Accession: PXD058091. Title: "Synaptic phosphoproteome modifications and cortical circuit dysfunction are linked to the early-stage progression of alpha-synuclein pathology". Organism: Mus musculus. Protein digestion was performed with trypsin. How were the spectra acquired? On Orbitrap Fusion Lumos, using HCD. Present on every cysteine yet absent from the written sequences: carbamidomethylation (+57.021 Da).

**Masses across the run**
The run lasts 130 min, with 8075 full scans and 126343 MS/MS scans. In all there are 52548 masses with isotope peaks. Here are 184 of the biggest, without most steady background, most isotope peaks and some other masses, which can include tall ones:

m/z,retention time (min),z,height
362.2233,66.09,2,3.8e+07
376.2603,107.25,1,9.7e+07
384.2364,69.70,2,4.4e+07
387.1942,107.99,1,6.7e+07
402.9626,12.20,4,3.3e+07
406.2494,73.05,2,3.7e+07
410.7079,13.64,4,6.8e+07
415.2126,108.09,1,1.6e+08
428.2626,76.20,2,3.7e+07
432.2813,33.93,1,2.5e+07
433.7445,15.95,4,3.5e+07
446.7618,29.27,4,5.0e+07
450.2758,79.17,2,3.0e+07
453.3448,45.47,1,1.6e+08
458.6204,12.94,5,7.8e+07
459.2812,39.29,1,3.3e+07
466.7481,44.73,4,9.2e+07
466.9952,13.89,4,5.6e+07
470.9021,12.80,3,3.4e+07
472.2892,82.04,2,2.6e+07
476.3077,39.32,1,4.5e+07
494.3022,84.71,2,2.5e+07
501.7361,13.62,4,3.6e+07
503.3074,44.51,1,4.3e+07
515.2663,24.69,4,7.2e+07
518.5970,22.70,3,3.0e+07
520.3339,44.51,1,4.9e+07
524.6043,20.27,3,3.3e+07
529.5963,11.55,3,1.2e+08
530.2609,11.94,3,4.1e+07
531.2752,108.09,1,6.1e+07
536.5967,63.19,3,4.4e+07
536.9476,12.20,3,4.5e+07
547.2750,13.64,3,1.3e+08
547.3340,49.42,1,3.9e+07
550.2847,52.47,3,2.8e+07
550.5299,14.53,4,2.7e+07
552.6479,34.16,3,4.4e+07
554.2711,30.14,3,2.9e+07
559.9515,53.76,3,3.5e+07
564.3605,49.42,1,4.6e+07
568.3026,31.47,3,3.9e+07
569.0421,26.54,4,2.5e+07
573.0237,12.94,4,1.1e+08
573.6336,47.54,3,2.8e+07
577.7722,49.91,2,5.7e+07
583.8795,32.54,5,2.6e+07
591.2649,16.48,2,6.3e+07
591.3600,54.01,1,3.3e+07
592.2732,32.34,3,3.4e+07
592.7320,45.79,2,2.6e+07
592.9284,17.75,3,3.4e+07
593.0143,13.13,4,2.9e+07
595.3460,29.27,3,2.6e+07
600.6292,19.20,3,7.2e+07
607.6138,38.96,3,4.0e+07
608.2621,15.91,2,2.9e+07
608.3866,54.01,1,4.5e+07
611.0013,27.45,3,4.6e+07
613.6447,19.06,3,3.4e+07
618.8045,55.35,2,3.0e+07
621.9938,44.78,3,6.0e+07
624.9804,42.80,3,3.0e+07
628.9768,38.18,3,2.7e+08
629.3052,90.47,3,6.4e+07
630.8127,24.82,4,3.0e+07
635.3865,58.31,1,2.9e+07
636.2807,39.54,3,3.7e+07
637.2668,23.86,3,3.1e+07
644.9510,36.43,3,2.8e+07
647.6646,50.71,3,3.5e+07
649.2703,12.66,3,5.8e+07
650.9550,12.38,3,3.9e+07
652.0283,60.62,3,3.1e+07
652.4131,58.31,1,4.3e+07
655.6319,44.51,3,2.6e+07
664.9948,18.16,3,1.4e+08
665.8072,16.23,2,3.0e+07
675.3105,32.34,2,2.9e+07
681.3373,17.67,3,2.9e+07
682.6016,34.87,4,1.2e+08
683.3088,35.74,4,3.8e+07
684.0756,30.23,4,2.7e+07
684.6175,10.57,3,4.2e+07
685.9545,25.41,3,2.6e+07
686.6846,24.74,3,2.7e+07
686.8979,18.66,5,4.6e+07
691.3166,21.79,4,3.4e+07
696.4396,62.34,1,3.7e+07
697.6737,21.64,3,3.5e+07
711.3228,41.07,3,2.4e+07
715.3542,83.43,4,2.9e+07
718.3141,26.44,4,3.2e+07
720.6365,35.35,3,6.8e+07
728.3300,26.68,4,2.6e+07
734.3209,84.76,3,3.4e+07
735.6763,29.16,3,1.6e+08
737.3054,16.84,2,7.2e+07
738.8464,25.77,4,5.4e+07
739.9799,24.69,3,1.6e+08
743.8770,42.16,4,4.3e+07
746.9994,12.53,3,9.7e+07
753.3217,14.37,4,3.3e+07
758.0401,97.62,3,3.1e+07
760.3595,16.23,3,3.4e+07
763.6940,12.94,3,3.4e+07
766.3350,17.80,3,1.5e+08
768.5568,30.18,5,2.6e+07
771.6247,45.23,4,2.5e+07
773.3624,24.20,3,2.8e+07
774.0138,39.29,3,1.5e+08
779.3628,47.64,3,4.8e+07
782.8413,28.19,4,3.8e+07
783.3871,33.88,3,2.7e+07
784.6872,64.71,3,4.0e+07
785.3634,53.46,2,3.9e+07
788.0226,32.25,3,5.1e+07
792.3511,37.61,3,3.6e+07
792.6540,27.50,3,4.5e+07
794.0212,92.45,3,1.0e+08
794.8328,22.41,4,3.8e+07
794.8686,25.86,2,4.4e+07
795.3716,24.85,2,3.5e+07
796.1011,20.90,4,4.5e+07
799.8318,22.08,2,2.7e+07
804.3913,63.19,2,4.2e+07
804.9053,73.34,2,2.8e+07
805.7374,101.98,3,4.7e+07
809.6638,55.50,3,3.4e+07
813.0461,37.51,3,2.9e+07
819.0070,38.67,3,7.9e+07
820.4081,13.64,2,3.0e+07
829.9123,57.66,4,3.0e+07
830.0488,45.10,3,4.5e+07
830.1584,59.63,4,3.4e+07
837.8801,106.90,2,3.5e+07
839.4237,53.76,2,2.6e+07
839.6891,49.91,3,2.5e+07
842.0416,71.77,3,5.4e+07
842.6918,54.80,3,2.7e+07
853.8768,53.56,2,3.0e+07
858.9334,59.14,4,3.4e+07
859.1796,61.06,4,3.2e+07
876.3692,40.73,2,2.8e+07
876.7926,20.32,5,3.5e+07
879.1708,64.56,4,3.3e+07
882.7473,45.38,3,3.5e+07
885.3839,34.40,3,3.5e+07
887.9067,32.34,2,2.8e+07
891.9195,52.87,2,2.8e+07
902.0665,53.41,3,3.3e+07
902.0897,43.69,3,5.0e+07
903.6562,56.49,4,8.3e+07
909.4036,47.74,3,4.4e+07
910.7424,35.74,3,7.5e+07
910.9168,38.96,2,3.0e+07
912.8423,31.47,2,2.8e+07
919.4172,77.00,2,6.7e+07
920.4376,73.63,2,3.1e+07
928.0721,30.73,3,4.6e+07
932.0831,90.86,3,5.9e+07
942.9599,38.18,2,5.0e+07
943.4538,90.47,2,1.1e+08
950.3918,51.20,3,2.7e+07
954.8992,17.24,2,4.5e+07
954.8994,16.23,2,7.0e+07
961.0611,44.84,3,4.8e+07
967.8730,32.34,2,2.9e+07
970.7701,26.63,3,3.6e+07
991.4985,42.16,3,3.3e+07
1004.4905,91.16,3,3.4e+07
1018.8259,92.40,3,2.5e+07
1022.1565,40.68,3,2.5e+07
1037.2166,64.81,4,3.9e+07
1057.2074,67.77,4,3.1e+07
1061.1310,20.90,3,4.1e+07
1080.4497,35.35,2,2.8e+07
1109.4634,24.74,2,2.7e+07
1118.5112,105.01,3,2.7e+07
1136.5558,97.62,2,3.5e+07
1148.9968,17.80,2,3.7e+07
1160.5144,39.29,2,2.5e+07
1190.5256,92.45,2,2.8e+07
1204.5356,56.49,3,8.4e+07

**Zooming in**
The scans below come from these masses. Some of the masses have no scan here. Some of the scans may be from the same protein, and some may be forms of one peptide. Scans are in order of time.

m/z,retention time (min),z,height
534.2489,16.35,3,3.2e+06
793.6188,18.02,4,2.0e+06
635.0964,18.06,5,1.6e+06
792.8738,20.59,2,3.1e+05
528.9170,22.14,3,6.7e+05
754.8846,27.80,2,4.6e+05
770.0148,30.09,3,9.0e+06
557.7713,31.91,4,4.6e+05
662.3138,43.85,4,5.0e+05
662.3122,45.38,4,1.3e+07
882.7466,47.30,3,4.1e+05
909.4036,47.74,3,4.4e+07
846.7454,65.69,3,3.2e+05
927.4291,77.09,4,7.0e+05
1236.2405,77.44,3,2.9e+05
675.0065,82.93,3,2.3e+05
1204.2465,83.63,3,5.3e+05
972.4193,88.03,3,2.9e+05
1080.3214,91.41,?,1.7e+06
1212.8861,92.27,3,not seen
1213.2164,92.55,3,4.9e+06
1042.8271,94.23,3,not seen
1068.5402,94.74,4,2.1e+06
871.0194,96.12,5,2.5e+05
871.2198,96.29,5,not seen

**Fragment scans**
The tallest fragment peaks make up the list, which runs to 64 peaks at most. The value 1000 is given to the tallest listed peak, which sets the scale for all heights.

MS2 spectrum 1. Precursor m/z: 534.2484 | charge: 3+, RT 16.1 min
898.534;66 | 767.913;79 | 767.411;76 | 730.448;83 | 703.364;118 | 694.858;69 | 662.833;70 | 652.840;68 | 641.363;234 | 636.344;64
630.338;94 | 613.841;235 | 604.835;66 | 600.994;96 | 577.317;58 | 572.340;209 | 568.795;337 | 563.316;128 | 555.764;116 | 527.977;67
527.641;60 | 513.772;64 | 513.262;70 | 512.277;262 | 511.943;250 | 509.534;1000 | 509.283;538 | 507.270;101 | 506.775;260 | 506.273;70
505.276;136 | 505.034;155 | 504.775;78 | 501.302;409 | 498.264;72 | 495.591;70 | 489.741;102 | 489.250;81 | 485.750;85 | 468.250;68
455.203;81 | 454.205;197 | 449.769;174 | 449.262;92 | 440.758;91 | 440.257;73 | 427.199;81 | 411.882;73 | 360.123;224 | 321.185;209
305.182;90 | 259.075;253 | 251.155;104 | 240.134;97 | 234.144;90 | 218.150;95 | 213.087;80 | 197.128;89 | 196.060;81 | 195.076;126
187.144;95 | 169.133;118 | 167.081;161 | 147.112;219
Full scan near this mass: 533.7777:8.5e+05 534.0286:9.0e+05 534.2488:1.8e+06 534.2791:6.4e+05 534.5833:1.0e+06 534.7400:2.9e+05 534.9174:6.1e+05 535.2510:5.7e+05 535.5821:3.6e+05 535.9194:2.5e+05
Peptide candidates:
1. EM[Oxidation]TLDQKS[Phospho]PEKAK - secure
Annotated peaks: 147.112 y1, 213.087 b2-CH4SO, 218.150 y2, 259.075 b2-H2O, 321.185 y6-H3PO4++, 360.123 b3-H2O, 449.262 y8-H3PO4++, 489.741 y8-NH3++, 506.775 y9-H3PO4++, 555.764 y9++, 563.316 y10-H3PO4++, 572.340 y5, 613.841 y11-H3PO4++, 641.363 y6-H3PO4, 662.833 y11++

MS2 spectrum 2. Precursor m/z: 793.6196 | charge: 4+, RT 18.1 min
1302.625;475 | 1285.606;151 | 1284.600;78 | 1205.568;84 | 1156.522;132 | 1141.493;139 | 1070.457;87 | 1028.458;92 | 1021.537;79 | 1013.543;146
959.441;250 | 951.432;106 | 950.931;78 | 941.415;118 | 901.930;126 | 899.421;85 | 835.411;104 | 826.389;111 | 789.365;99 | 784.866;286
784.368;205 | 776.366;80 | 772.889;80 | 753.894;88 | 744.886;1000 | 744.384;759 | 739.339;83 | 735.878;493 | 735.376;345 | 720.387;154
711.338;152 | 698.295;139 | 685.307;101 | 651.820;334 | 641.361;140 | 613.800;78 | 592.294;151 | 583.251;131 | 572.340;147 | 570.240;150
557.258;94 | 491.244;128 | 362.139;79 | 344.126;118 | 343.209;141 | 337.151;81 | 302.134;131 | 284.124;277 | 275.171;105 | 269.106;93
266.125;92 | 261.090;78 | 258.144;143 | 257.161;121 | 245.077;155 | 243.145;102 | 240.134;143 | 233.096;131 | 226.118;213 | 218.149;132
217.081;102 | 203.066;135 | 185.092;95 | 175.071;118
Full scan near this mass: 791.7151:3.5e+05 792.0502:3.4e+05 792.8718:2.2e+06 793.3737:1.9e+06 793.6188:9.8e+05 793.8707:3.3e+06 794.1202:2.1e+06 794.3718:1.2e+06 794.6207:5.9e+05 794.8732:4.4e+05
Peptide candidates:
1. DSVMHQKDEALDEENKPGGQQDKTSEQK - secure
Annotated peaks: 175.071 a2, 203.066 b2, 257.161 y2-H2O, 258.144 y2-NH3, 275.171 y2, 284.124 b3-H2O, 302.134 b3, 491.244 y4, 570.240 b5, 583.251 internal PGGQQD, 592.294 y5, 651.820 y12++, 685.307 b12++, 698.295 b6, 720.387 y6, 772.889 y14++, 789.365 precursor-NH3++++, 826.389 b7, 835.411 y7, 901.930 y16++, 941.415 b8, 950.931 y17-NH3++, 951.432 y17-NH3++ isotope, 959.441 y17++, 1070.457 b9, 1141.493 b10, 1205.568 y11, 1285.606 y12-NH3, 1302.625 y12

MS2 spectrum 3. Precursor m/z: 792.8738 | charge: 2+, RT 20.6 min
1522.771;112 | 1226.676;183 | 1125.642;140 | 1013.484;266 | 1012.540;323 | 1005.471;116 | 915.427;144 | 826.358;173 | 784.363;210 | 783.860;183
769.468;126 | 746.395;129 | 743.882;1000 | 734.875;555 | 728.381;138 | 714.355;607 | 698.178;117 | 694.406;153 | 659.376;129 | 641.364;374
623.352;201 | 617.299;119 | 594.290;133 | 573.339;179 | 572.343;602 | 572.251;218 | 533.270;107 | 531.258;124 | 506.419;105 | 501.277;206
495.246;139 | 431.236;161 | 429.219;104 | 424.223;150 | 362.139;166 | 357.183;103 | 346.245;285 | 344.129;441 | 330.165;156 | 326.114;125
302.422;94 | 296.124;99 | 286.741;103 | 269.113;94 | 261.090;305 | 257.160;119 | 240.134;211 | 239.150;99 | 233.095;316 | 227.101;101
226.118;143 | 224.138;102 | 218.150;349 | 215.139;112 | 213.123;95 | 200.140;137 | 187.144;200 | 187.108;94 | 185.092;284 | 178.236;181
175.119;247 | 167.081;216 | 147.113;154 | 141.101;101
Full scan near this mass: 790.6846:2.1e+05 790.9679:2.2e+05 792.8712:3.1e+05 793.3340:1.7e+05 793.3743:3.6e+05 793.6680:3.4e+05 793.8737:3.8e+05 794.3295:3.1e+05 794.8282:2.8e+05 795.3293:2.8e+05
Compared with scan 1, the neutral mass is about 15.99 Da lighter. Recurring here: that scan's y1, y2 and y5.
Peptide candidates:
1. EMTLDQKS[Phospho]PEKAK - secure
Annotated peaks: 147.113 y1, 187.144 internal TL-CO, 200.140 y2-H2O, 215.139 internal TL, 218.150 y2, 227.101 internal PE, 233.095 a2, 257.160 internal QK, 261.090 b2, 330.165 internal TLD, 344.129 b3-H2O, 346.245 y3, 362.139 b3, 572.343 y5, 641.364 y6-H3PO4, 743.882 precursor-H3PO4++, 783.860 precursor-H2O++, 784.363 precursor-NH3++, 915.427 b8-H3PO4, 1012.540 y9-H3PO4, 1226.676 y11-H3PO4

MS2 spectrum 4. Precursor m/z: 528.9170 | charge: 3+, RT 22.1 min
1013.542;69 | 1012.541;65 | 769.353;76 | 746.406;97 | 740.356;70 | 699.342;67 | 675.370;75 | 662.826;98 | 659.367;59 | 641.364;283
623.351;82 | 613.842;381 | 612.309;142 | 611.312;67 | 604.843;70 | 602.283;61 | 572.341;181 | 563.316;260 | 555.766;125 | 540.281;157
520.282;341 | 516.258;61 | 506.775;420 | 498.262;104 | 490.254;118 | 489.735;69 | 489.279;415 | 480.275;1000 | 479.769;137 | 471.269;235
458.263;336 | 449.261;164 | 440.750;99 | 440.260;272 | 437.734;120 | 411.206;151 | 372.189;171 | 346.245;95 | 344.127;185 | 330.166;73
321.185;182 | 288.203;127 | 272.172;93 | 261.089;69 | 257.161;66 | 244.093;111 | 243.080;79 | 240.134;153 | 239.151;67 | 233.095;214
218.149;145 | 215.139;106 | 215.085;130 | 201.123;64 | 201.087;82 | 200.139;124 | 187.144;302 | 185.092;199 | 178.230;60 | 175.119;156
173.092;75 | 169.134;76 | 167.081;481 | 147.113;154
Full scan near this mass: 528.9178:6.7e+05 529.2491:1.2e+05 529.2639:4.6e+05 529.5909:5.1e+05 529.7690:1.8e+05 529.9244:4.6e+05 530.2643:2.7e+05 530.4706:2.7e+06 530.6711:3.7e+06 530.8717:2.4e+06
The same neutral mass as scan 3, at another charge, but 2 min later. Shared peaks include scan 3's b2, y1, y2, y3 and y5.
Peptide candidates:
1. EMTLDQKS[Phospho]PEKAK - secure
Annotated peaks: 147.113 y1, 200.139 y2-H2O, 201.123 y2-NH3, 218.149 y2, 233.095 a2, 243.080 b2-H2O, 261.089 b2, 321.185 y6-H3PO4++, 330.166 internal TLD, 344.127 b3-H2O, 346.245 y3, 372.189 internal DQK, 449.261 y8-H3PO4++, 458.263 y4-NH3, 489.735 y8-NH3++, 506.775 y9-H3PO4++, 555.766 y9++, 563.316 y10-H3PO4++, 572.341 y5, 612.309 y10++, 613.842 y11-H3PO4++, 641.364 y6-H3PO4, 662.826 y11++, 1012.541 y9-H3PO4, 1013.542 y9-H3PO4 isotope

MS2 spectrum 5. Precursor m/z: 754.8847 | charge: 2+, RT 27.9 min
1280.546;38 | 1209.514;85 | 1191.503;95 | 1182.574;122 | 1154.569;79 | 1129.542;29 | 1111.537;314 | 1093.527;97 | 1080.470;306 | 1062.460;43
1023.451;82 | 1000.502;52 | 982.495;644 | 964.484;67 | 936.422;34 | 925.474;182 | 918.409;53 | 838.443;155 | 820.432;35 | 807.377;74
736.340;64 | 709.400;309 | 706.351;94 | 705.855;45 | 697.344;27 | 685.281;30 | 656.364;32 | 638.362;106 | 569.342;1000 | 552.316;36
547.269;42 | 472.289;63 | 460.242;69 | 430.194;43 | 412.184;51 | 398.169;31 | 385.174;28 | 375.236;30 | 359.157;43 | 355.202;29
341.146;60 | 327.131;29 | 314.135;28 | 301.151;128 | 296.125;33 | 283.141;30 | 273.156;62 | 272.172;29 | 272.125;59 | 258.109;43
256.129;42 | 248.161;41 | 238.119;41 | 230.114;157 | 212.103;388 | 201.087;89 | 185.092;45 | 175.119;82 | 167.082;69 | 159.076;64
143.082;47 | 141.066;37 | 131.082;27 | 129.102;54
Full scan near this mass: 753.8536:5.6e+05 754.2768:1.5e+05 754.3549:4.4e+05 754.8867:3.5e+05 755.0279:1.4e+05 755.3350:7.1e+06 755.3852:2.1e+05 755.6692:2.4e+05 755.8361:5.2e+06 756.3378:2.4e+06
Peptide candidates:
1. VPSAPGQESPVPDTK - probable
Annotated peaks: 129.102 y1-H2O, 248.161 y2, 355.202 b4, 460.242 y4, 638.362 y6-H2O, 656.364 y6, 982.495 y9-H2O, 1000.502 y9, 1129.542 b12-NH3, 1154.569 y11

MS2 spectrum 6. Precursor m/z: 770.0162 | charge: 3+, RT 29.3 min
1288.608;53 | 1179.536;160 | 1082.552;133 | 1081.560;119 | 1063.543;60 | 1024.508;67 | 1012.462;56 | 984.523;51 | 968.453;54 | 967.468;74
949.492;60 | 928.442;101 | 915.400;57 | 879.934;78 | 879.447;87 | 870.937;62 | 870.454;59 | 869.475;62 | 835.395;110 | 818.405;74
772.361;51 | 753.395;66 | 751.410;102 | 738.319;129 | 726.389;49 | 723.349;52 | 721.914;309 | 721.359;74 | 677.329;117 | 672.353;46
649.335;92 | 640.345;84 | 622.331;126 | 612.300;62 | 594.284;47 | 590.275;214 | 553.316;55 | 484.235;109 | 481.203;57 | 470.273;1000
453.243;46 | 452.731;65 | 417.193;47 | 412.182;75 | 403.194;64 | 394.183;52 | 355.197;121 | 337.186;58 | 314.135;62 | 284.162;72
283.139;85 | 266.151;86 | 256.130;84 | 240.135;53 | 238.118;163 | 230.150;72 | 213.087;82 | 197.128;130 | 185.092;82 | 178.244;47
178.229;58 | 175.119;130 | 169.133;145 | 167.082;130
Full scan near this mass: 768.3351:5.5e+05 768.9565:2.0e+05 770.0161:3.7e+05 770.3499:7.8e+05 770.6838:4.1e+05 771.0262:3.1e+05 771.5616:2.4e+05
Peptide candidates:
1. VPSAPGQES[Phospho]PVPDTKST[Phospho]PPTR - favoured
2. VPSAPGQES[Phospho]PVPDTKS[Phospho]TPPTR - outside chance
Annotated peaks, taking the likeliest candidate: 167.082 internal PS-H2O, 169.133 a2, 175.119 y1, 185.092 internal PS, 197.128 b2, 213.087 internal PD, 230.150 internal TK, 238.118 internal PSA-H2O, 256.130 internal PSA, 266.151 b3-H2O, 283.139 internal PGQ, 284.162 b3, 314.135 internal PDT, 337.186 b4-H2O, 355.197 b4, 412.182 internal PGQE, 453.243 y4-NH3, 470.273 y4, 484.235 y8++, 590.275 y10++, 640.345 y6-H3PO4, 738.319 y6, 835.395 b9-H3PO4, 928.442 y17-H3PO4++, 967.468 y8, 1081.560 y10-H3PO4, 1179.536 y10

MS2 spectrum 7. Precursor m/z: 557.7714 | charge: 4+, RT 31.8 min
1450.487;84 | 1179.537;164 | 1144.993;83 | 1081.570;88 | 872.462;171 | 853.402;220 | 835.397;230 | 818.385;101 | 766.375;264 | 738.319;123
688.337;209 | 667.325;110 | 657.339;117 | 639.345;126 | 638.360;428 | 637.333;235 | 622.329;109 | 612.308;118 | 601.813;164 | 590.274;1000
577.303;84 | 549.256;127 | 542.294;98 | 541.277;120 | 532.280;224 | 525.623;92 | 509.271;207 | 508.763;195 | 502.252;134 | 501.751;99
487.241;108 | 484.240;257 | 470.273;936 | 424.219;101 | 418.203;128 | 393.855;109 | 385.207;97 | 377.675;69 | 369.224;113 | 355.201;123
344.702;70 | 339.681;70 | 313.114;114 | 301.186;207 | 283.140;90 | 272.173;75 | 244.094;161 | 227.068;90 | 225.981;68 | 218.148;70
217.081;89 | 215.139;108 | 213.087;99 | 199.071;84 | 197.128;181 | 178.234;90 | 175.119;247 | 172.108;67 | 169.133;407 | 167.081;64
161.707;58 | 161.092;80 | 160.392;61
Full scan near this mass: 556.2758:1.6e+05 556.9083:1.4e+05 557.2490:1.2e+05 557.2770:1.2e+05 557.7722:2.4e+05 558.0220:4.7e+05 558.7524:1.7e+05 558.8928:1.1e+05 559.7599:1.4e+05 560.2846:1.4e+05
Peptide candidates:
1. VPSAPGQESPVPDTKST[Phospho]PPTR - uncertain
2. VPSAPGQESPVPDTKS[Phospho]TPPTR - outside chance
Annotated peaks, taking the likeliest candidate: 169.133 a2, 175.119 y1, 197.128 b2, 199.071 internal ES-H2O, 213.087 internal PD, 217.081 internal ES, 283.140 internal PGQ, 355.201 b4, 393.855 y10+++, 470.273 y4, 484.240 y8++, 509.271 b6, 541.277 y10-H3PO4++, 590.274 y10++, 637.333 b7, 639.345 y12-H3PO4++, 688.337 y12++, 738.319 y6, 766.375 b8, 835.397 b9-H2O, 853.402 b9, 1081.570 y10-H3PO4, 1179.537 y10

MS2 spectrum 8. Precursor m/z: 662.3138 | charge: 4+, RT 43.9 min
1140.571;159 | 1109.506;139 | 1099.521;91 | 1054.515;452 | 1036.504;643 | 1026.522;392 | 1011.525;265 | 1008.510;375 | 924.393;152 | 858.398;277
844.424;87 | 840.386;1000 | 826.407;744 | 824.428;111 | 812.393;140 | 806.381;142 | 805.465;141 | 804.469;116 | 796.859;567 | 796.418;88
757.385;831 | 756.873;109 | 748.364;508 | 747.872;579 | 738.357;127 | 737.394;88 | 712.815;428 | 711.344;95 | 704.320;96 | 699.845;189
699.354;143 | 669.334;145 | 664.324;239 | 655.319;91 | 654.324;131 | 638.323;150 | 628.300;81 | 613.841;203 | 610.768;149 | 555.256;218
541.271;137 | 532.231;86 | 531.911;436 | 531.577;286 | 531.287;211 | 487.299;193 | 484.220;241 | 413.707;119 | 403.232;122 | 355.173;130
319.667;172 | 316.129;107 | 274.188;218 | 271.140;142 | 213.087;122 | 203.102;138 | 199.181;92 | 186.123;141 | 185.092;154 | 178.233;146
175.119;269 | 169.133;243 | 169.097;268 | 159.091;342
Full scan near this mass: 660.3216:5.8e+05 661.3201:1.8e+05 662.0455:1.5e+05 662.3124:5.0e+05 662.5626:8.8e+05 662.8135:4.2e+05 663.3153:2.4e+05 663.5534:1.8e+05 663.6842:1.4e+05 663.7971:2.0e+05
Peptide candidates:
1. ETSPTRGEPVPAWEGKS[Phospho]PEQEVR - secure
Annotated peaks: 159.091 imm(W), 169.097 internal PA, 175.119 y1, 185.092 internal SP, 186.123 internal GK, 203.102 a2, 213.087 b2-H2O, 274.188 y2, 316.129 internal WE, 403.232 y3, 413.707 y7-H3PO4++, 484.220 internal PAWE, 531.287 y4, 531.577 y13+++, 531.911 y13+++ isotope, 541.271 internal PTRGE, 555.256 y9++, 610.768 y10-H2O++, 638.323 internal PTRGEP, 654.324 b6-H2O, 669.334 internal PAWEGK, 699.354 y12-H3PO4++, 711.344 b7-H2O, 712.815 y11++, 747.872 y13-H3PO4++, 757.385 y6, 796.859 y13++, 826.407 y7-H3PO4, 840.386 b8-H2O, 858.398 b8, 924.393 y7, 1011.525 y9-H3PO4, 1026.522 a10, 1036.504 b10-H2O, 1054.515 b10, 1109.506 y9, 1140.571 y10-H3PO4

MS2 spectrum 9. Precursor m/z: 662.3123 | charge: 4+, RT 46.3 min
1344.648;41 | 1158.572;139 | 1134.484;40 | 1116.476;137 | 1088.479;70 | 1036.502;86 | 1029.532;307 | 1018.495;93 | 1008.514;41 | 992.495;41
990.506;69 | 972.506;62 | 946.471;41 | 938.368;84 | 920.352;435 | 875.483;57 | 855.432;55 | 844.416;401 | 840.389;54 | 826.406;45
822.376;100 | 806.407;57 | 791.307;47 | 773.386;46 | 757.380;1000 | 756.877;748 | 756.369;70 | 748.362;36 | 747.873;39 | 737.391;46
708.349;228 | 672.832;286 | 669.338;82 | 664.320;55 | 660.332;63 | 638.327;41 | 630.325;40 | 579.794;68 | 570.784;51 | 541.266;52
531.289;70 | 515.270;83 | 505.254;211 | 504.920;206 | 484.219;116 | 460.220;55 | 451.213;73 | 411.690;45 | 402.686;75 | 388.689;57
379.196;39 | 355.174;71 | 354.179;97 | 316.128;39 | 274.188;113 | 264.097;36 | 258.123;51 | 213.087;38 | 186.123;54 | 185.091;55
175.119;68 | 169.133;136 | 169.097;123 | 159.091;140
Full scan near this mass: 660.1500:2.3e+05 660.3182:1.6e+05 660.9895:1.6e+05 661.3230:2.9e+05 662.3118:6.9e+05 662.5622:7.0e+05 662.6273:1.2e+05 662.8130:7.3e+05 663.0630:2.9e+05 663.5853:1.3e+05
Same precursor as scan 8, but 2 min later. A modification may sit on another residue here, which would move the fragments between the two sites. The peaks in common include that scan's y1, y2, y4 and y6.
Peptide candidates:
1. ETS[Phospho]PTRGEPVPAWEGKSPEQEVR - favoured
2. ET[Phospho]SPTRGEPVPAWEGKSPEQEVR - outside chance
3. ETSPT[Phospho]RGEPVPAWEGKSPEQEVR - outside chance
Annotated peaks, taking the likeliest candidate: 159.091 imm(W), 169.097 internal PA, 175.119 y1, 185.091 internal SP, 186.123 internal GK, 213.087 b2-H2O, 258.123 internal AW, 274.188 y2, 316.128 internal WE, 355.174 internal PAW, 379.196 y6++, 484.219 internal PAWE, 504.920 y13+++, 505.254 y13+++ isotope, 515.270 y9++, 531.289 y4, 570.784 y10-H2O++, 579.794 y10++, 638.327 internal PTRGEP, 660.332 y5, 664.320 y11-NH3++, 669.338 internal PAWEGK, 672.832 y11++, 708.349 y12++, 747.873 y13-H2O++, 748.362 y13-NH3++, 756.877 y13++, 757.380 y6, 791.307 b7-H2O, 806.407 y14++, 826.406 y7-H2O, 840.389 b8-H3PO4, 844.416 y7, 920.352 b8-H2O, 938.368 b8, 972.506 y8, 1029.532 y9, 1036.502 b10-H3PO4, 1116.476 b10-H2O, 1134.484 b10, 1158.572 y10, 1344.648 y11

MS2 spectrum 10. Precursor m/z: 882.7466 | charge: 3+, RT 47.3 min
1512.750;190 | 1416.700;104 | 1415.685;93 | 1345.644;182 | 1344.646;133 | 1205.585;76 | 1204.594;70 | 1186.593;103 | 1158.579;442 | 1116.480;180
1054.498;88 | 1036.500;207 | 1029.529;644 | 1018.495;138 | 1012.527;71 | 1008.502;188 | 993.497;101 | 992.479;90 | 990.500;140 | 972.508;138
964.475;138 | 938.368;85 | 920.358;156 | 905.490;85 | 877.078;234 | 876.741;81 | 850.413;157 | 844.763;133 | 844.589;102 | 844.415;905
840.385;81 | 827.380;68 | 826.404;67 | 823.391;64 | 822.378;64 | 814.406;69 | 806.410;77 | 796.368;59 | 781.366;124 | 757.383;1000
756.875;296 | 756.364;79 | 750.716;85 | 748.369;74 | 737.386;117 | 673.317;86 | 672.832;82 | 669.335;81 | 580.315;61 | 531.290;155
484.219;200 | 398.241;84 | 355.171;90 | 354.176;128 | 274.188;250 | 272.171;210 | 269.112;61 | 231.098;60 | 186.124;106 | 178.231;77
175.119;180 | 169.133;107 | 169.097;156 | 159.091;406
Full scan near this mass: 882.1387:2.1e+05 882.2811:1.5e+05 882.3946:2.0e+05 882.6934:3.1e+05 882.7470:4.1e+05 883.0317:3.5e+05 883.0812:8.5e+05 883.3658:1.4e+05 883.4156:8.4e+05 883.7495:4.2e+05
Same neutral mass as scan 8, in a different charge state, but 3 min later. A modification may sit on another residue here, which would move the fragments between the two sites. Shared peaks include that scan's y1, y2, y4 and y6.
Peptide candidates:
1. ETS[Phospho]PTRGEPVPAWEGKSPEQEVR - probable
2. ETSPT[Phospho]RGEPVPAWEGKSPEQEVR - outside chance
Annotated peaks, taking the likeliest candidate: 159.091 imm(W), 169.097 internal PA, 175.119 y1, 186.124 internal GK, 231.098 b2, 274.188 y2, 484.219 internal PAWE, 531.290 y4, 669.335 internal PAWEGK, 672.832 y11++, 748.369 y13-NH3++, 756.875 y13++, 757.383 y6, 806.410 y14++, 826.404 y7-H2O, 827.380 y7-NH3, 840.385 b8-H3PO4, 844.415 y7, 876.741 precursor-H2O+++, 877.078 precursor-NH3+++, 920.358 b8-H2O, 938.368 b8, 972.508 y8, 1029.529 y9, 1036.500 b10-H3PO4, 1116.480 b10-H2O, 1158.579 y10, 1204.594 b12-H3PO4, 1344.646 y11, 1345.644 y11 isotope, 1415.685 y12, 1416.700 y12 isotope, 1512.750 y13

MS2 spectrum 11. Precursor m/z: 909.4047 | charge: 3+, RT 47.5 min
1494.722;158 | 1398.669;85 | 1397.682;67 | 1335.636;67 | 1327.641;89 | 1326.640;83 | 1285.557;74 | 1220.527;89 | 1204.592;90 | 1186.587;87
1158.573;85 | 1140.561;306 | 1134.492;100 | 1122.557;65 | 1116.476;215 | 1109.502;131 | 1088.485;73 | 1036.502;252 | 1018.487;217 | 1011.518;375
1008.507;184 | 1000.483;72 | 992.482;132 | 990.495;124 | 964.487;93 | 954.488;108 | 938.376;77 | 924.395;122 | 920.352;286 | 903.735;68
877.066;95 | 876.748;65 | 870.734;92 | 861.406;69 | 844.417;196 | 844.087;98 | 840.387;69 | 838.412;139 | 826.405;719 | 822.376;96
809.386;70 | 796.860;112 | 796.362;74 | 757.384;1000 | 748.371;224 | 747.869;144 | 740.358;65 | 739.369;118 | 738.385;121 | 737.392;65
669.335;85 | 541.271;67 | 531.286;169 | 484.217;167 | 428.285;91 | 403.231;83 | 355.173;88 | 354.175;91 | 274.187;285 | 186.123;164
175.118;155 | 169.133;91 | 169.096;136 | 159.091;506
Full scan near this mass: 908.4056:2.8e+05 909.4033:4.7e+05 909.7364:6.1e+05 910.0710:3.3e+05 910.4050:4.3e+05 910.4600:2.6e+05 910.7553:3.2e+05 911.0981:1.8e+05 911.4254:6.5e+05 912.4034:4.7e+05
Compared with scan 8, this peptide measures about 79.97 Da heavier. Recurring here: scan 8's y1, y2, y3, y4, y6, y7, y9 and y13++. Moved by the same mass: scan 8's b8 to 938.376, b10 to 1134.492.
Peptide candidates:
1. ETS[Phospho]PTRGEPVPAWEGKS[Phospho]PEQEVR - favoured
2. ET[Phospho]SPTRGEPVPAWEGKS[Phospho]PEQEVR - outside chance
3. ETSPT[Phospho]RGEPVPAWEGKS[Phospho]PEQEVR - outside chance
Annotated peaks, taking the likeliest candidate: 159.091 imm(W), 169.096 internal PA, 175.118 y1, 186.123 internal GK, 274.187 y2, 403.231 y3, 484.217 internal PAWE, 531.286 y4, 541.271 internal PTRGE, 669.335 internal PAWEGK, 739.369 y6-H2O, 740.358 y6-NH3, 747.869 y13-H3PO4++, 748.371 y13-H3PO4++ isotope, 757.384 y6, 796.860 y13++, 826.405 y7-H3PO4, 840.387 b8-H3PO4, 876.748 precursor-H3PO4+++, 903.735 precursor-NH3+++, 920.352 b8-H2O, 924.395 y7, 938.376 b8, 954.488 y8-H3PO4, 1011.518 y9-H3PO4, 1036.502 b10-H3PO4, 1109.502 y9, 1116.476 b10-H2O, 1134.492 b10, 1140.561 y10-H3PO4, 1204.592 b12-H3PO4, 1220.527 y10-H2O, 1285.557 b12-NH3, 1326.640 y11-H3PO4, 1327.641 y11-H3PO4 isotope, 1397.682 y12-H3PO4, 1494.722 y13-H3PO4

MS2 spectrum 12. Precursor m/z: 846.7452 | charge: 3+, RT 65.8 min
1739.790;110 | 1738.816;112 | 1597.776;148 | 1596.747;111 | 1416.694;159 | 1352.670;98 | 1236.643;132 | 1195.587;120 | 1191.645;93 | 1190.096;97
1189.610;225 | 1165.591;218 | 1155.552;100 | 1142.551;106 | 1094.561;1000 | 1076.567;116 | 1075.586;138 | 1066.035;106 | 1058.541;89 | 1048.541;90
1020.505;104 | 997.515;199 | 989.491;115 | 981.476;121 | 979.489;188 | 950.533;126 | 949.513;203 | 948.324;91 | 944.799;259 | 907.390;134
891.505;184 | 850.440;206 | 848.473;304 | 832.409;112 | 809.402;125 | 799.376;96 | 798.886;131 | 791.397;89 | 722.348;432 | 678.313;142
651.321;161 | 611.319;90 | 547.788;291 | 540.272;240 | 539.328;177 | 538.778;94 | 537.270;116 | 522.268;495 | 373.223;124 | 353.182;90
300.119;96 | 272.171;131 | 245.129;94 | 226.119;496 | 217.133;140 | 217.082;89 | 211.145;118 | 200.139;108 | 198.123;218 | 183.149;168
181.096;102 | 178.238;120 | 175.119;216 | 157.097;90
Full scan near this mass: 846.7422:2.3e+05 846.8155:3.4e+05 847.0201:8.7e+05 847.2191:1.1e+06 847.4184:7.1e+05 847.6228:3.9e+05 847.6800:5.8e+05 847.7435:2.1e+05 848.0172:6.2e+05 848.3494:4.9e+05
Peptide candidates:
1. ESTFLDEGPNEQEITPLQHTPR - probable
Annotated peaks: 175.119 y1, 217.082 b2, 272.171 y2, 300.119 b3-H2O, 373.223 y3, 848.473 y7, 949.513 y8, 1191.645 y10

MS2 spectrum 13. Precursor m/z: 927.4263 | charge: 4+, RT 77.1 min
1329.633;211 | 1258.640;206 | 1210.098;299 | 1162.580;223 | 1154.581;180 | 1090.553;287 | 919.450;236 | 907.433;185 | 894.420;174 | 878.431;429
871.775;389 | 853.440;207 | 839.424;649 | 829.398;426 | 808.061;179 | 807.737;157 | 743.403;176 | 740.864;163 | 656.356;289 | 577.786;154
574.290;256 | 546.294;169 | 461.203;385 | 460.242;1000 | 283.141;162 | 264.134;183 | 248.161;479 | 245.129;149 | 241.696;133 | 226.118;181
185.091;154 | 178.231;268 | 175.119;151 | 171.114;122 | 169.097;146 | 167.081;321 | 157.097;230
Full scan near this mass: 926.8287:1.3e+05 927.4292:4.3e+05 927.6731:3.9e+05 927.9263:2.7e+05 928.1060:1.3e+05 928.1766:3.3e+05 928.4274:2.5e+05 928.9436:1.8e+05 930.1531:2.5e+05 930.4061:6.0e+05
Against scan 5, this peptide measures about 2197.92 Da heavier. The peaks in common include that scan's y2, y4, y6 and y11.
Peptide candidates:
1. SPFEIIS[Phospho]PPAS[Phospho]PPEM[Oxidation]TGQRVPSAPGQESPVPDTK - favoured
2. SPFEIIS[Phospho]PPASPPEM[Oxidation]TGQRVPS[Phospho]APGQESPVPDTK - outside chance
3. SPFEIIS[Phospho]PPASPPEM[Oxidation]T[Phospho]GQRVPSAPGQESPVPDTK - outside chance
Annotated peaks, taking the likeliest candidate: 157.097 a2, 167.081 b2-H2O, 169.097 internal PA, 185.091 b2, 226.118 internal APG, 245.129 internal PF, 248.161 y2, 283.141 internal PGQ, 460.242 y4, 461.203 b4, 546.294 a5, 574.290 b5, 577.786 y11++, 656.356 y6, 743.403 y7, 807.737 y23+++, 853.440 b8-H3PO4, 1154.581 y11, 1162.580 y22++, 1329.633 y26-H3PO4++

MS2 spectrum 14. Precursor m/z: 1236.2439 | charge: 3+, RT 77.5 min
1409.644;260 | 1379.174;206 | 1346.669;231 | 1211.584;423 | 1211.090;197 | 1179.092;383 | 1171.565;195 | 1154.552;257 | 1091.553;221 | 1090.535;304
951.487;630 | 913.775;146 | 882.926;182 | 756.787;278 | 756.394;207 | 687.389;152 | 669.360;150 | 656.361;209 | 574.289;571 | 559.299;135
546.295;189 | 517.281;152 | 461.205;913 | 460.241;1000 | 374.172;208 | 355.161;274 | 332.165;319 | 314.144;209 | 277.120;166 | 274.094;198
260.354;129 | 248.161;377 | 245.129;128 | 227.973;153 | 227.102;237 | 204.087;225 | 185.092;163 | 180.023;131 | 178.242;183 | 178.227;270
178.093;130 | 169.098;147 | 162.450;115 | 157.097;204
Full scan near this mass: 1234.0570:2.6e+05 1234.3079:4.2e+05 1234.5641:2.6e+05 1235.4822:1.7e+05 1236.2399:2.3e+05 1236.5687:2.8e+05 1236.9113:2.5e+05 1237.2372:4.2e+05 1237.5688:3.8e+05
Relative to scan 5, this peptide measures about 2197.96 Da heavier. Shared peaks include scan 5's y2, y4 and y6.
Peptide candidates:
1. SPFEIIS[Phospho]PPAS[Phospho]PPEM[Oxidation]TGQRVPSAPGQESPVPDTK - favoured
Annotated peaks: 157.097 a2, 169.098 internal PA, 185.092 b2, 227.102 internal PE, 245.129 internal PF, 248.161 y2, 277.120 internal FE, 332.165 b3, 374.172 internal PFE, 460.241 y4, 461.205 b4, 546.295 a5, 574.289 b5, 656.361 y6, 669.360 b6-H2O, 756.394 b7-H3PO4, 1179.092 y23-CH4SO++, 1211.090 y23++, 1211.584 y23++ isotope

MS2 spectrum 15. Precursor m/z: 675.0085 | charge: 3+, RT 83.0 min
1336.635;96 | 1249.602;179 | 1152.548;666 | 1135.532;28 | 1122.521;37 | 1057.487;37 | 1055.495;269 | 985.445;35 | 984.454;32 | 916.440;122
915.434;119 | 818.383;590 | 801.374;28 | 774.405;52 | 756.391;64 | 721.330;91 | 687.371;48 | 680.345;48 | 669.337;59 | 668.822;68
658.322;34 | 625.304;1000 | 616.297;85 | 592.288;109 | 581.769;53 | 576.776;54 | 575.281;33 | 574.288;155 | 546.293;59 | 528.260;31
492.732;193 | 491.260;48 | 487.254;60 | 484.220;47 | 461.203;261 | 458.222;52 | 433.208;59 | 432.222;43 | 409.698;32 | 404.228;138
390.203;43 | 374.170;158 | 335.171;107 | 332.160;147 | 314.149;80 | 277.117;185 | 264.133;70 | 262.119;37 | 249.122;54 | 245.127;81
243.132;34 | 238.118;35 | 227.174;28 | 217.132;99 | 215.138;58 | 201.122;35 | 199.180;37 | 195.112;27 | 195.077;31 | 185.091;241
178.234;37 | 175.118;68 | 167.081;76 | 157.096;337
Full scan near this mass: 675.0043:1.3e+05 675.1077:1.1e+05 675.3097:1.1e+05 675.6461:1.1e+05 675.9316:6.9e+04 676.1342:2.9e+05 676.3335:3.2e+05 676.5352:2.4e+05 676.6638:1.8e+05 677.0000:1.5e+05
Peptide candidates:
1. SPFEIISPPAS[Dehydrated]PPEMTGQR - probable
Annotated peaks: 157.096 a2, 167.081 b2-H2O, 175.118 y1, 185.091 b2, 195.112 internal PP, 199.180 internal II-CO, 201.122 internal IS, 215.138 internal EI-CO, 217.132 internal PF-CO, 227.174 internal II, 238.118 internal PAS[Dehydrated], 243.132 internal EI, 245.127 internal PF, 249.122 internal FE-CO, 264.133 internal S[Dehydrated]PP, 277.117 internal FE, 314.149 b3-H2O, 332.160 b3, 335.171 internal PPAS[Dehydrated], 374.170 internal PFE, 390.203 internal FEI, 409.698 y7++, 432.222 internal PPAS[Dehydrated]P, 433.208 a4, 458.222 y8++, 461.203 b4, 484.220 y9-NH3++, 487.254 internal PFEI, 492.732 y9++, 546.293 a5, 574.288 b5, 576.776 y11++, 592.288 y5, 616.297 y12-H2O++, 625.304 y12++, 668.822 y13++, 687.371 b6, 721.330 y6, 756.391 b7-H2O, 774.405 b7, 818.383 y7, 915.434 y8, 916.440 y8 isotope, 984.454 y9, 1055.495 y10, 1135.532 y11-NH3, 1152.548 y11, 1249.602 y12, 1336.635 y13

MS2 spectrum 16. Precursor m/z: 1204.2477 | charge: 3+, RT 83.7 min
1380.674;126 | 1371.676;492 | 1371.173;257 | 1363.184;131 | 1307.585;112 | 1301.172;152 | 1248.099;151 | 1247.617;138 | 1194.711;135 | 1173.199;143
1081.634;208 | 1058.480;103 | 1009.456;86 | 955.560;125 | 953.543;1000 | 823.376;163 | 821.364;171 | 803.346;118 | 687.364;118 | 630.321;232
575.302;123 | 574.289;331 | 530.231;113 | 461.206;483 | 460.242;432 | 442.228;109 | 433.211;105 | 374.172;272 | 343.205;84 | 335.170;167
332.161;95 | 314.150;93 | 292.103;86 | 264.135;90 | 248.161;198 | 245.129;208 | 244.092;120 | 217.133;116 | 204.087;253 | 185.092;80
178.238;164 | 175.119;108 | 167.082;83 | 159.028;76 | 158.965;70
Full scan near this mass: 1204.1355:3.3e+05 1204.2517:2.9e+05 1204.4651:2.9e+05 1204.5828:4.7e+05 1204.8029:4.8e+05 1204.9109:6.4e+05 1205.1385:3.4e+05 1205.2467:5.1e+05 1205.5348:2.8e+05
Against scan 15, this peptide measures about 1587.72 Da heavier. Shared peaks include scan 15's b2, b3, b4, b5 and b6.
Peptide candidates:
1. SPFEIISPPASPPEMTGQRVPSAPGQES[Phospho]PVPDTK - uncertain
Annotated peaks: 167.082 b2-H2O, 185.092 b2, 248.161 y2, 314.150 b3-H2O, 332.161 b3, 374.172 internal PFE, 433.211 a4, 442.228 y4-H2O, 460.242 y4, 461.206 b4, 574.289 b5, 687.364 b6

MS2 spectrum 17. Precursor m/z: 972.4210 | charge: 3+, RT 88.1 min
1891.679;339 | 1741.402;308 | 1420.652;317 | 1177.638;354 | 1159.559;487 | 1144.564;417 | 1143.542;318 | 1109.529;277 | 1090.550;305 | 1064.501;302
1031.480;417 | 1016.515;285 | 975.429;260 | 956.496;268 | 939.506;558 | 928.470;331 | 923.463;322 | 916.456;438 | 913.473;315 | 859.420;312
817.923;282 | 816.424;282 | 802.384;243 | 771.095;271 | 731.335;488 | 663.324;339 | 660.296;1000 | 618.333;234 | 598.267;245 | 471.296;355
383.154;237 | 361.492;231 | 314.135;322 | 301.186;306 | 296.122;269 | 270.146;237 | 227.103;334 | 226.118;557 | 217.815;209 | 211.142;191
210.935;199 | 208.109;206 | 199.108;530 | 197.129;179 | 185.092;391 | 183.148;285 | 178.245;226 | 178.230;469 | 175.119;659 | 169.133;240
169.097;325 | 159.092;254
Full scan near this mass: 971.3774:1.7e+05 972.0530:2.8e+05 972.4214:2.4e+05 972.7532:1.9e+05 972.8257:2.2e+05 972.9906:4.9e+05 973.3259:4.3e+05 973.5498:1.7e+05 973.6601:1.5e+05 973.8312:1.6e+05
Peptide candidates:
1. SPESLSS[Phospho]PAMEDLAMEWGGKAPGSEDR via the M+1 peak - uncertain
2. SPESLS[Phospho]SPAMEDLAMEWGGKAPGSEDR via the M+1 peak - outside chance
3. SPES[Phospho]LSSPAMEDLAMEWGGKAPGSEDR via the M+1 peak - outside chance
Annotated peaks, taking the likeliest candidate: 159.092 imm(W), 175.119 y1, 185.092 b2, 226.118 internal APG, 296.122 b3-H2O, 314.135 b3, 383.154 b4-H2O, 660.296 y6, 731.335 y7, 802.384 y15++, 859.420 y8, 916.456 y9, 1159.559 y11

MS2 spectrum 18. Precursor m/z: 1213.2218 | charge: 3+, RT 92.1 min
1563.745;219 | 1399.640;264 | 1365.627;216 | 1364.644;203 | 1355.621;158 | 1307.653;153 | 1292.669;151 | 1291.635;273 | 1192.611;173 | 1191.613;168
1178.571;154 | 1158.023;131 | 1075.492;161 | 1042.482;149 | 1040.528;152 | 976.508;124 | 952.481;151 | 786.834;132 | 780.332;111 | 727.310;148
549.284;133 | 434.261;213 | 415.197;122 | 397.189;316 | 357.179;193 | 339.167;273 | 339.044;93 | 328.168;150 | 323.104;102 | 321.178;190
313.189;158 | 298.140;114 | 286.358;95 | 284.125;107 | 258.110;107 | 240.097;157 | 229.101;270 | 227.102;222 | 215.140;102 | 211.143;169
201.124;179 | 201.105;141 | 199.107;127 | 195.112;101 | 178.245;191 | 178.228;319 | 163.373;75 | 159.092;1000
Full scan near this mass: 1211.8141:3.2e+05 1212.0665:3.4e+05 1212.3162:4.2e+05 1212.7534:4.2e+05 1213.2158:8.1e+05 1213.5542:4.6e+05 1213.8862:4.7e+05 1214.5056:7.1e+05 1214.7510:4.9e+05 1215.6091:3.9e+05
Peptide candidates:
1. DLWPMVS[Phospho]PEDTQSLSFSEESPSKETSLDISSK via the M+1 peak - outside chance
2. DLWPMVSPEDTQSLSFSEES[Phospho]PSKETSLDISSK via the M+1 peak - outside chance
3. DLWPMVSPEDTQSLSFSEESPSKET[Phospho]SLDISSK via the M+1 peak - outside chance
Annotated peaks, taking the likeliest candidate: 159.092 imm(W), 201.124 a2, 313.189 internal PSK, 321.178 y3, 328.168 internal PMV, 397.189 b3-H2O, 415.197 b3, 434.261 y4, 549.284 y5, 1355.621 y25-H2O++, 1364.644 y25++

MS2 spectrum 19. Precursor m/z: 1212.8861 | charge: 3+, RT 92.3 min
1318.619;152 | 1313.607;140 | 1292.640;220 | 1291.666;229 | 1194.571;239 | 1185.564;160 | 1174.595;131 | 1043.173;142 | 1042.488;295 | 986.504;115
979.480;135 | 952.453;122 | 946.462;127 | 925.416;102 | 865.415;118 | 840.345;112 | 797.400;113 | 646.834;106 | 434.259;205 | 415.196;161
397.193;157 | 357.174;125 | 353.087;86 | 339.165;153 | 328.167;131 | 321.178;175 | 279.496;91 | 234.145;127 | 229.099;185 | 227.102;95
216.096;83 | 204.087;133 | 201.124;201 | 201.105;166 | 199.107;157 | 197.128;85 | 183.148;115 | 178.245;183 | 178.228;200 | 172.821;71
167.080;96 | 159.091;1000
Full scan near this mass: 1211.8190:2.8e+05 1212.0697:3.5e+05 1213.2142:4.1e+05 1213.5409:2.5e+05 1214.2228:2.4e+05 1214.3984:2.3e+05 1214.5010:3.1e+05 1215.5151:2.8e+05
Peptide candidates:
1. DLWPMVS[Phospho]PEDTQSLSFSEESPSKETSLDISSK - outside chance
2. DLWPMVSPEDTQSLSFSEES[Phospho]PSKETSLDISSK - outside chance
Annotated peaks, taking the likeliest candidate: 159.091 imm(W), 201.124 a2, 234.145 y2, 321.178 y3, 328.167 internal PMV, 397.193 b3-H2O, 415.196 b3, 434.259 y4, 979.480 y9, 1185.564 y22-NH3++, 1291.666 y12

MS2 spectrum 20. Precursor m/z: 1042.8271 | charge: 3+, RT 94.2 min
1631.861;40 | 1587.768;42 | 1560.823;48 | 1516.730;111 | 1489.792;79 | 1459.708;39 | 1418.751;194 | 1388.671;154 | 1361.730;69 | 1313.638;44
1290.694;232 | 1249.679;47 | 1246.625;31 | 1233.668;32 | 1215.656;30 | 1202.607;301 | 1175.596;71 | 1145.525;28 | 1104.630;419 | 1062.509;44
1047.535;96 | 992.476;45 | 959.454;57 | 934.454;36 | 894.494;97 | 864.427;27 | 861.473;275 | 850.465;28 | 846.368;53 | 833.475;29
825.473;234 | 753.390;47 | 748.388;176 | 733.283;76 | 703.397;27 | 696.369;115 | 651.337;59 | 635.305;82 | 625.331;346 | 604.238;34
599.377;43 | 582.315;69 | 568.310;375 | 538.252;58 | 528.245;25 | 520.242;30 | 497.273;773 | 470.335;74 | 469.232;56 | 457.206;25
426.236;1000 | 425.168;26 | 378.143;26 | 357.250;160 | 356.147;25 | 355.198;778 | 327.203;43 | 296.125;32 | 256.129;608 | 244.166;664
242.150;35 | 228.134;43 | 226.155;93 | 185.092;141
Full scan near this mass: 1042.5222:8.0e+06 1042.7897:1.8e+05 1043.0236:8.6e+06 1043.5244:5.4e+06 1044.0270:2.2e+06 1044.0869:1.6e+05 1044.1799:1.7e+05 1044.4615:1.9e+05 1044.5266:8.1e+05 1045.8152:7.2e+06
Peptide candidates: not identified

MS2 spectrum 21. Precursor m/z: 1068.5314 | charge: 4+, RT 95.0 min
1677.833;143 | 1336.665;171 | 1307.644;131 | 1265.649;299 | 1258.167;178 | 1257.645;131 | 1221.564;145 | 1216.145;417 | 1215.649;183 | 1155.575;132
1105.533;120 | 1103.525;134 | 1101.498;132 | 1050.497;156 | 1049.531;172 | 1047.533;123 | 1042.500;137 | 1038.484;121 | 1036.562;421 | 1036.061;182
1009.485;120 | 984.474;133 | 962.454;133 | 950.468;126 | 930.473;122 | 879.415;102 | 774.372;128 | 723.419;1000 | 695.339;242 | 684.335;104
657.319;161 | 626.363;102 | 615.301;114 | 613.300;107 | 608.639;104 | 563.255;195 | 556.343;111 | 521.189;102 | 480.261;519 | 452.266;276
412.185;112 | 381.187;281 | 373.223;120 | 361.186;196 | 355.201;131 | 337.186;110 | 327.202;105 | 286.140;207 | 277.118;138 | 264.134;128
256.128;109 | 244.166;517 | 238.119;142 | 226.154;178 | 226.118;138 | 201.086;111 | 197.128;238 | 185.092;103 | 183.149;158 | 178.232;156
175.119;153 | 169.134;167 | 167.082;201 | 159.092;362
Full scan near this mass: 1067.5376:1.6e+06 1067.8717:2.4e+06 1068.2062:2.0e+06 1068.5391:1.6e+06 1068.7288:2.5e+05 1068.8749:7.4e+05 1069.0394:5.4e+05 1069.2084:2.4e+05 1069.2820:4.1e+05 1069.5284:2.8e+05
Peptide candidates:
1. VPSAPGQESPVPDTKSTPPTRNEPTTPS[Phospho]WLAEIPPWVPK - outside chance
2. VPSAPGQESPVPDTKST[Phospho]PPTRNEPTTPSWLAEIPPWVPK - outside chance
3. VPSAPGQESPVPDTKSTPPTRNEPTT[Phospho]PSWLAEIPPWVPK - outside chance
4. VPSAPGQESPVPDTKS[Phospho]TPPTRNEPTTPSWLAEIPPWVPK - outside chance
Annotated peaks, taking the likeliest candidate: 159.092 imm(W), 169.134 a2, 197.128 b2, 226.118 internal APG, 226.154 y2-H2O, 238.119 internal PSA-H2O, 244.166 y2, 256.128 internal PSA, 286.140 internal STP, 327.202 a4, 337.186 b4-H2O, 355.201 b4, 412.185 internal PGQE, 480.261 internal PPWV, 626.363 y5, 723.419 y6, 950.468 b10, 1036.562 y9, 1042.500 y27+++, 1049.531 b11, 1336.665 b26++

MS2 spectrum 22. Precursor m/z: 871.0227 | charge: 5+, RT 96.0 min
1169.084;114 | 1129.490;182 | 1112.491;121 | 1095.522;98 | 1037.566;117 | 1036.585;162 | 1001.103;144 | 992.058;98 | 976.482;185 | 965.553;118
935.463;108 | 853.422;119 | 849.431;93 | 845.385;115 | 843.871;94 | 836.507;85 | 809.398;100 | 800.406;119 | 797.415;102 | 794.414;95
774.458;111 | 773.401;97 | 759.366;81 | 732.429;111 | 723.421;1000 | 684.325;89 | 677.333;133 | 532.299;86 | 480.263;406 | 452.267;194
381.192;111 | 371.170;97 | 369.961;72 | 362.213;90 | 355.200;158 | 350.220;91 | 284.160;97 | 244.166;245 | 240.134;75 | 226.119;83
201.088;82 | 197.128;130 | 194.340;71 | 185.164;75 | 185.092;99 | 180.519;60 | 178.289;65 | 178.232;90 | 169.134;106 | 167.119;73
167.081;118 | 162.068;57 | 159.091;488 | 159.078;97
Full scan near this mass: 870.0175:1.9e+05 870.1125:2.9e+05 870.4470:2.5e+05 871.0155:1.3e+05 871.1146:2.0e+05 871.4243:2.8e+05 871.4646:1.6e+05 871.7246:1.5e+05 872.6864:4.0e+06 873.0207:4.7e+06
Peptide candidates:
1. VPSAPGQES[Phospho]PVPDTKSTPPTRNEPTTPS[Phospho]WLAEIPPWVPK - outside chance
2. VPSAPGQES[Phospho]PVPDTKSTPPTRNEPTT[Phospho]PSWLAEIPPWVPK - outside chance
3. VPSAPGQESPVPDTKST[Phospho]PPTRNEPTTPS[Phospho]WLAEIPPWVPK - outside chance
4. VPSAPGQES[Phospho]PVPDTKST[Phospho]PPTRNEPTTPSWLAEIPPWVPK - outside chance
Annotated peaks, taking the likeliest candidate: 159.078 internal SA, 159.091 imm(W), 167.081 internal PS-H2O, 169.134 a2, 185.092 internal PS, 197.128 b2, 201.088 internal AE, 226.119 internal APG, 244.166 y2, 284.160 b3, 355.200 b4, 362.213 y6++, 381.192 internal PPW, 480.263 internal PPWV, 723.421 y6, 800.406 y13++, 836.507 y7, 965.553 y8, 1036.585 y9, 1129.490 b11

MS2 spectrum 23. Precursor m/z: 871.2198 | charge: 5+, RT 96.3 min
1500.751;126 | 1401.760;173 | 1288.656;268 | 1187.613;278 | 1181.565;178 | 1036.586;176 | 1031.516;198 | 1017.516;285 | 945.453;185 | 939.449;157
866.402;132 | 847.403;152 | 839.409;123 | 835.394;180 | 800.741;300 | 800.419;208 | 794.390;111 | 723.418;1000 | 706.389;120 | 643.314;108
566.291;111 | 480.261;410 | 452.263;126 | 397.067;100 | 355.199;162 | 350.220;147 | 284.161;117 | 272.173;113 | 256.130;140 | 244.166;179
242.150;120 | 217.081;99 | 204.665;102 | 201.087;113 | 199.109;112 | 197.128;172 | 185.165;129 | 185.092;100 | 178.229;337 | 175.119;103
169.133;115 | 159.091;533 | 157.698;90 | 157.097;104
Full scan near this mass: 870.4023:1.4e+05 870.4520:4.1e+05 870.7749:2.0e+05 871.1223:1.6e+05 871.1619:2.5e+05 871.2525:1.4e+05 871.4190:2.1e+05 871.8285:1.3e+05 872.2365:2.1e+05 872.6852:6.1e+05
Peptide candidates:
1. VPSAPGQES[Phospho]PVPDTKSTPPTRNEPTT[Phospho]PSWLAEIPPWVPK via the M+1 peak - outside chance
2. VPSAPGQES[Phospho]PVPDTKST[Phospho]PPTRNEPTTPSWLAEIPPWVPK via the M+1 peak - outside chance
3. VPSAPGQES[Phospho]PVPDTKSTPPTRNEPTTPS[Phospho]WLAEIPPWVPK via the M+1 peak - outside chance
Annotated peaks, taking the likeliest candidate: 159.091 imm(W), 169.133 a2, 197.128 b2, 244.166 y2, 256.130 internal PSA, 284.161 b3, 355.199 b4, 452.263 internal PPTR, 480.261 internal PPWV, 706.389 y6-NH3, 723.418 y6, 835.394 b9-H3PO4, 1031.516 b11-H3PO4, 1036.586 y9

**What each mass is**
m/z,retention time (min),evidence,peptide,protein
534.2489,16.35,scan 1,EM[Oxidation]TLDQKS[Phospho]PEKAK,Map1a
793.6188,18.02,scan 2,DSVMHQKDEALDEENKPGGQQDKTSEQK,Map1a
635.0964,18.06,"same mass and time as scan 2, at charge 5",DSVMHQKDEALDEENKPGGQQDKTSEQK,Map1a
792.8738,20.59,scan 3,EMTLDQKS[Phospho]PEKAK,Map1a
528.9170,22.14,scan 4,EMTLDQKS[Phospho]PEKAK,Map1a
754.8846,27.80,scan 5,VPSAPGQESPVPDTK,Map1a
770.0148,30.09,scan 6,VPSAPGQES[Phospho]PVPDTKST[Phospho]PPTR (site uncertain),Map1a
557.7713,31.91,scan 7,VPSAPGQESPVPDTKST[Phospho]PPTR (site uncertain),Map1a
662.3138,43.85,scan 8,ETSPTRGEPVPAWEGKS[Phospho]PEQEVR,Map1a
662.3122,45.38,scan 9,ETS[Phospho]PTRGEPVPAWEGKSPEQEVR (site uncertain),Map1a
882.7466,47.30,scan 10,ETS[Phospho]PTRGEPVPAWEGKSPEQEVR (site uncertain),Map1a
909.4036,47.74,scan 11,ETS[Phospho]PTRGEPVPAWEGKS[Phospho]PEQEVR (site uncertain),Map1a
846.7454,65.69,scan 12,ESTFLDEGPNEQEITPLQHTPR,Map1a
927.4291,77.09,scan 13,SPFEIIS[Phospho]PPAS[Phospho]PPEM[Oxidation]TGQRVPSAPGQESPVPDTK (uncertain),"Map1a, if the peptide is right"
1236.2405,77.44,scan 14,SPFEIIS[Phospho]PPAS[Phospho]PPEM[Oxidation]TGQRVPSAPGQESPVPDTK (uncertain),"Map1a, if the peptide is right"
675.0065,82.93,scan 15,SPFEIISPPAS[Dehydrated]PPEMTGQR,Map1a
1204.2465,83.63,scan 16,SPFEIISPPASPPEMTGQRVPSAPGQES[Phospho]PVPDTK (uncertain),"Map1a, if the peptide is right"
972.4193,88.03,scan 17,SPESLSS[Phospho]PAMEDLAMEWGGKAPGSEDR via the M+1 peak (site uncertain),Map1a
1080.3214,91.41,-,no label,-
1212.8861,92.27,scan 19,DLWPMVS[Phospho]PEDTQSLSFSEESPSKETSLDISSK (only a guess),"Map1a, if the peptide is right"
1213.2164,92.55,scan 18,DLWPMVS[Phospho]PEDTQSLSFSEESPSKETSLDISSK via the M+1 peak (only a guess),"Map1a, if the peptide is right"
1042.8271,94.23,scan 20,no label,-
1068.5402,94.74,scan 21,VPSAPGQESPVPDTKSTPPTRNEPTTPS[Phospho]WLAEIPPWVPK (only a guess),"Map1a, if the peptide is right"
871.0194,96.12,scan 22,VPSAPGQES[Phospho]PVPDTKSTPPTRNEPTTPS[Phospho]WLAEIPPWVPK (only a guess),"Map1a, if the peptide is right"
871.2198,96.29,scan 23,VPSAPGQES[Phospho]PVPDTKSTPPTRNEPTT[Phospho]PSWLAEIPPWVPK via the M+1 peak (only a guess),"Map1a, if the peptide is right"

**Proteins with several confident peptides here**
- Scans 1, 2, 3, 4, 5, 6, 7, 8, 9, 10, 11, 12, 15 and 17: 8 peptides of Microtubule-associated protein 1A (Map1a, Q9QYR6). These scans cover residues 1310-1336, 1369-1396, 1573-1585, 1632-1654, 1698-1719 and 1762-1801 of its 2776 residues. Scans 13, 14, 16, 18, 19, 21, 22 and 23 may belong here too.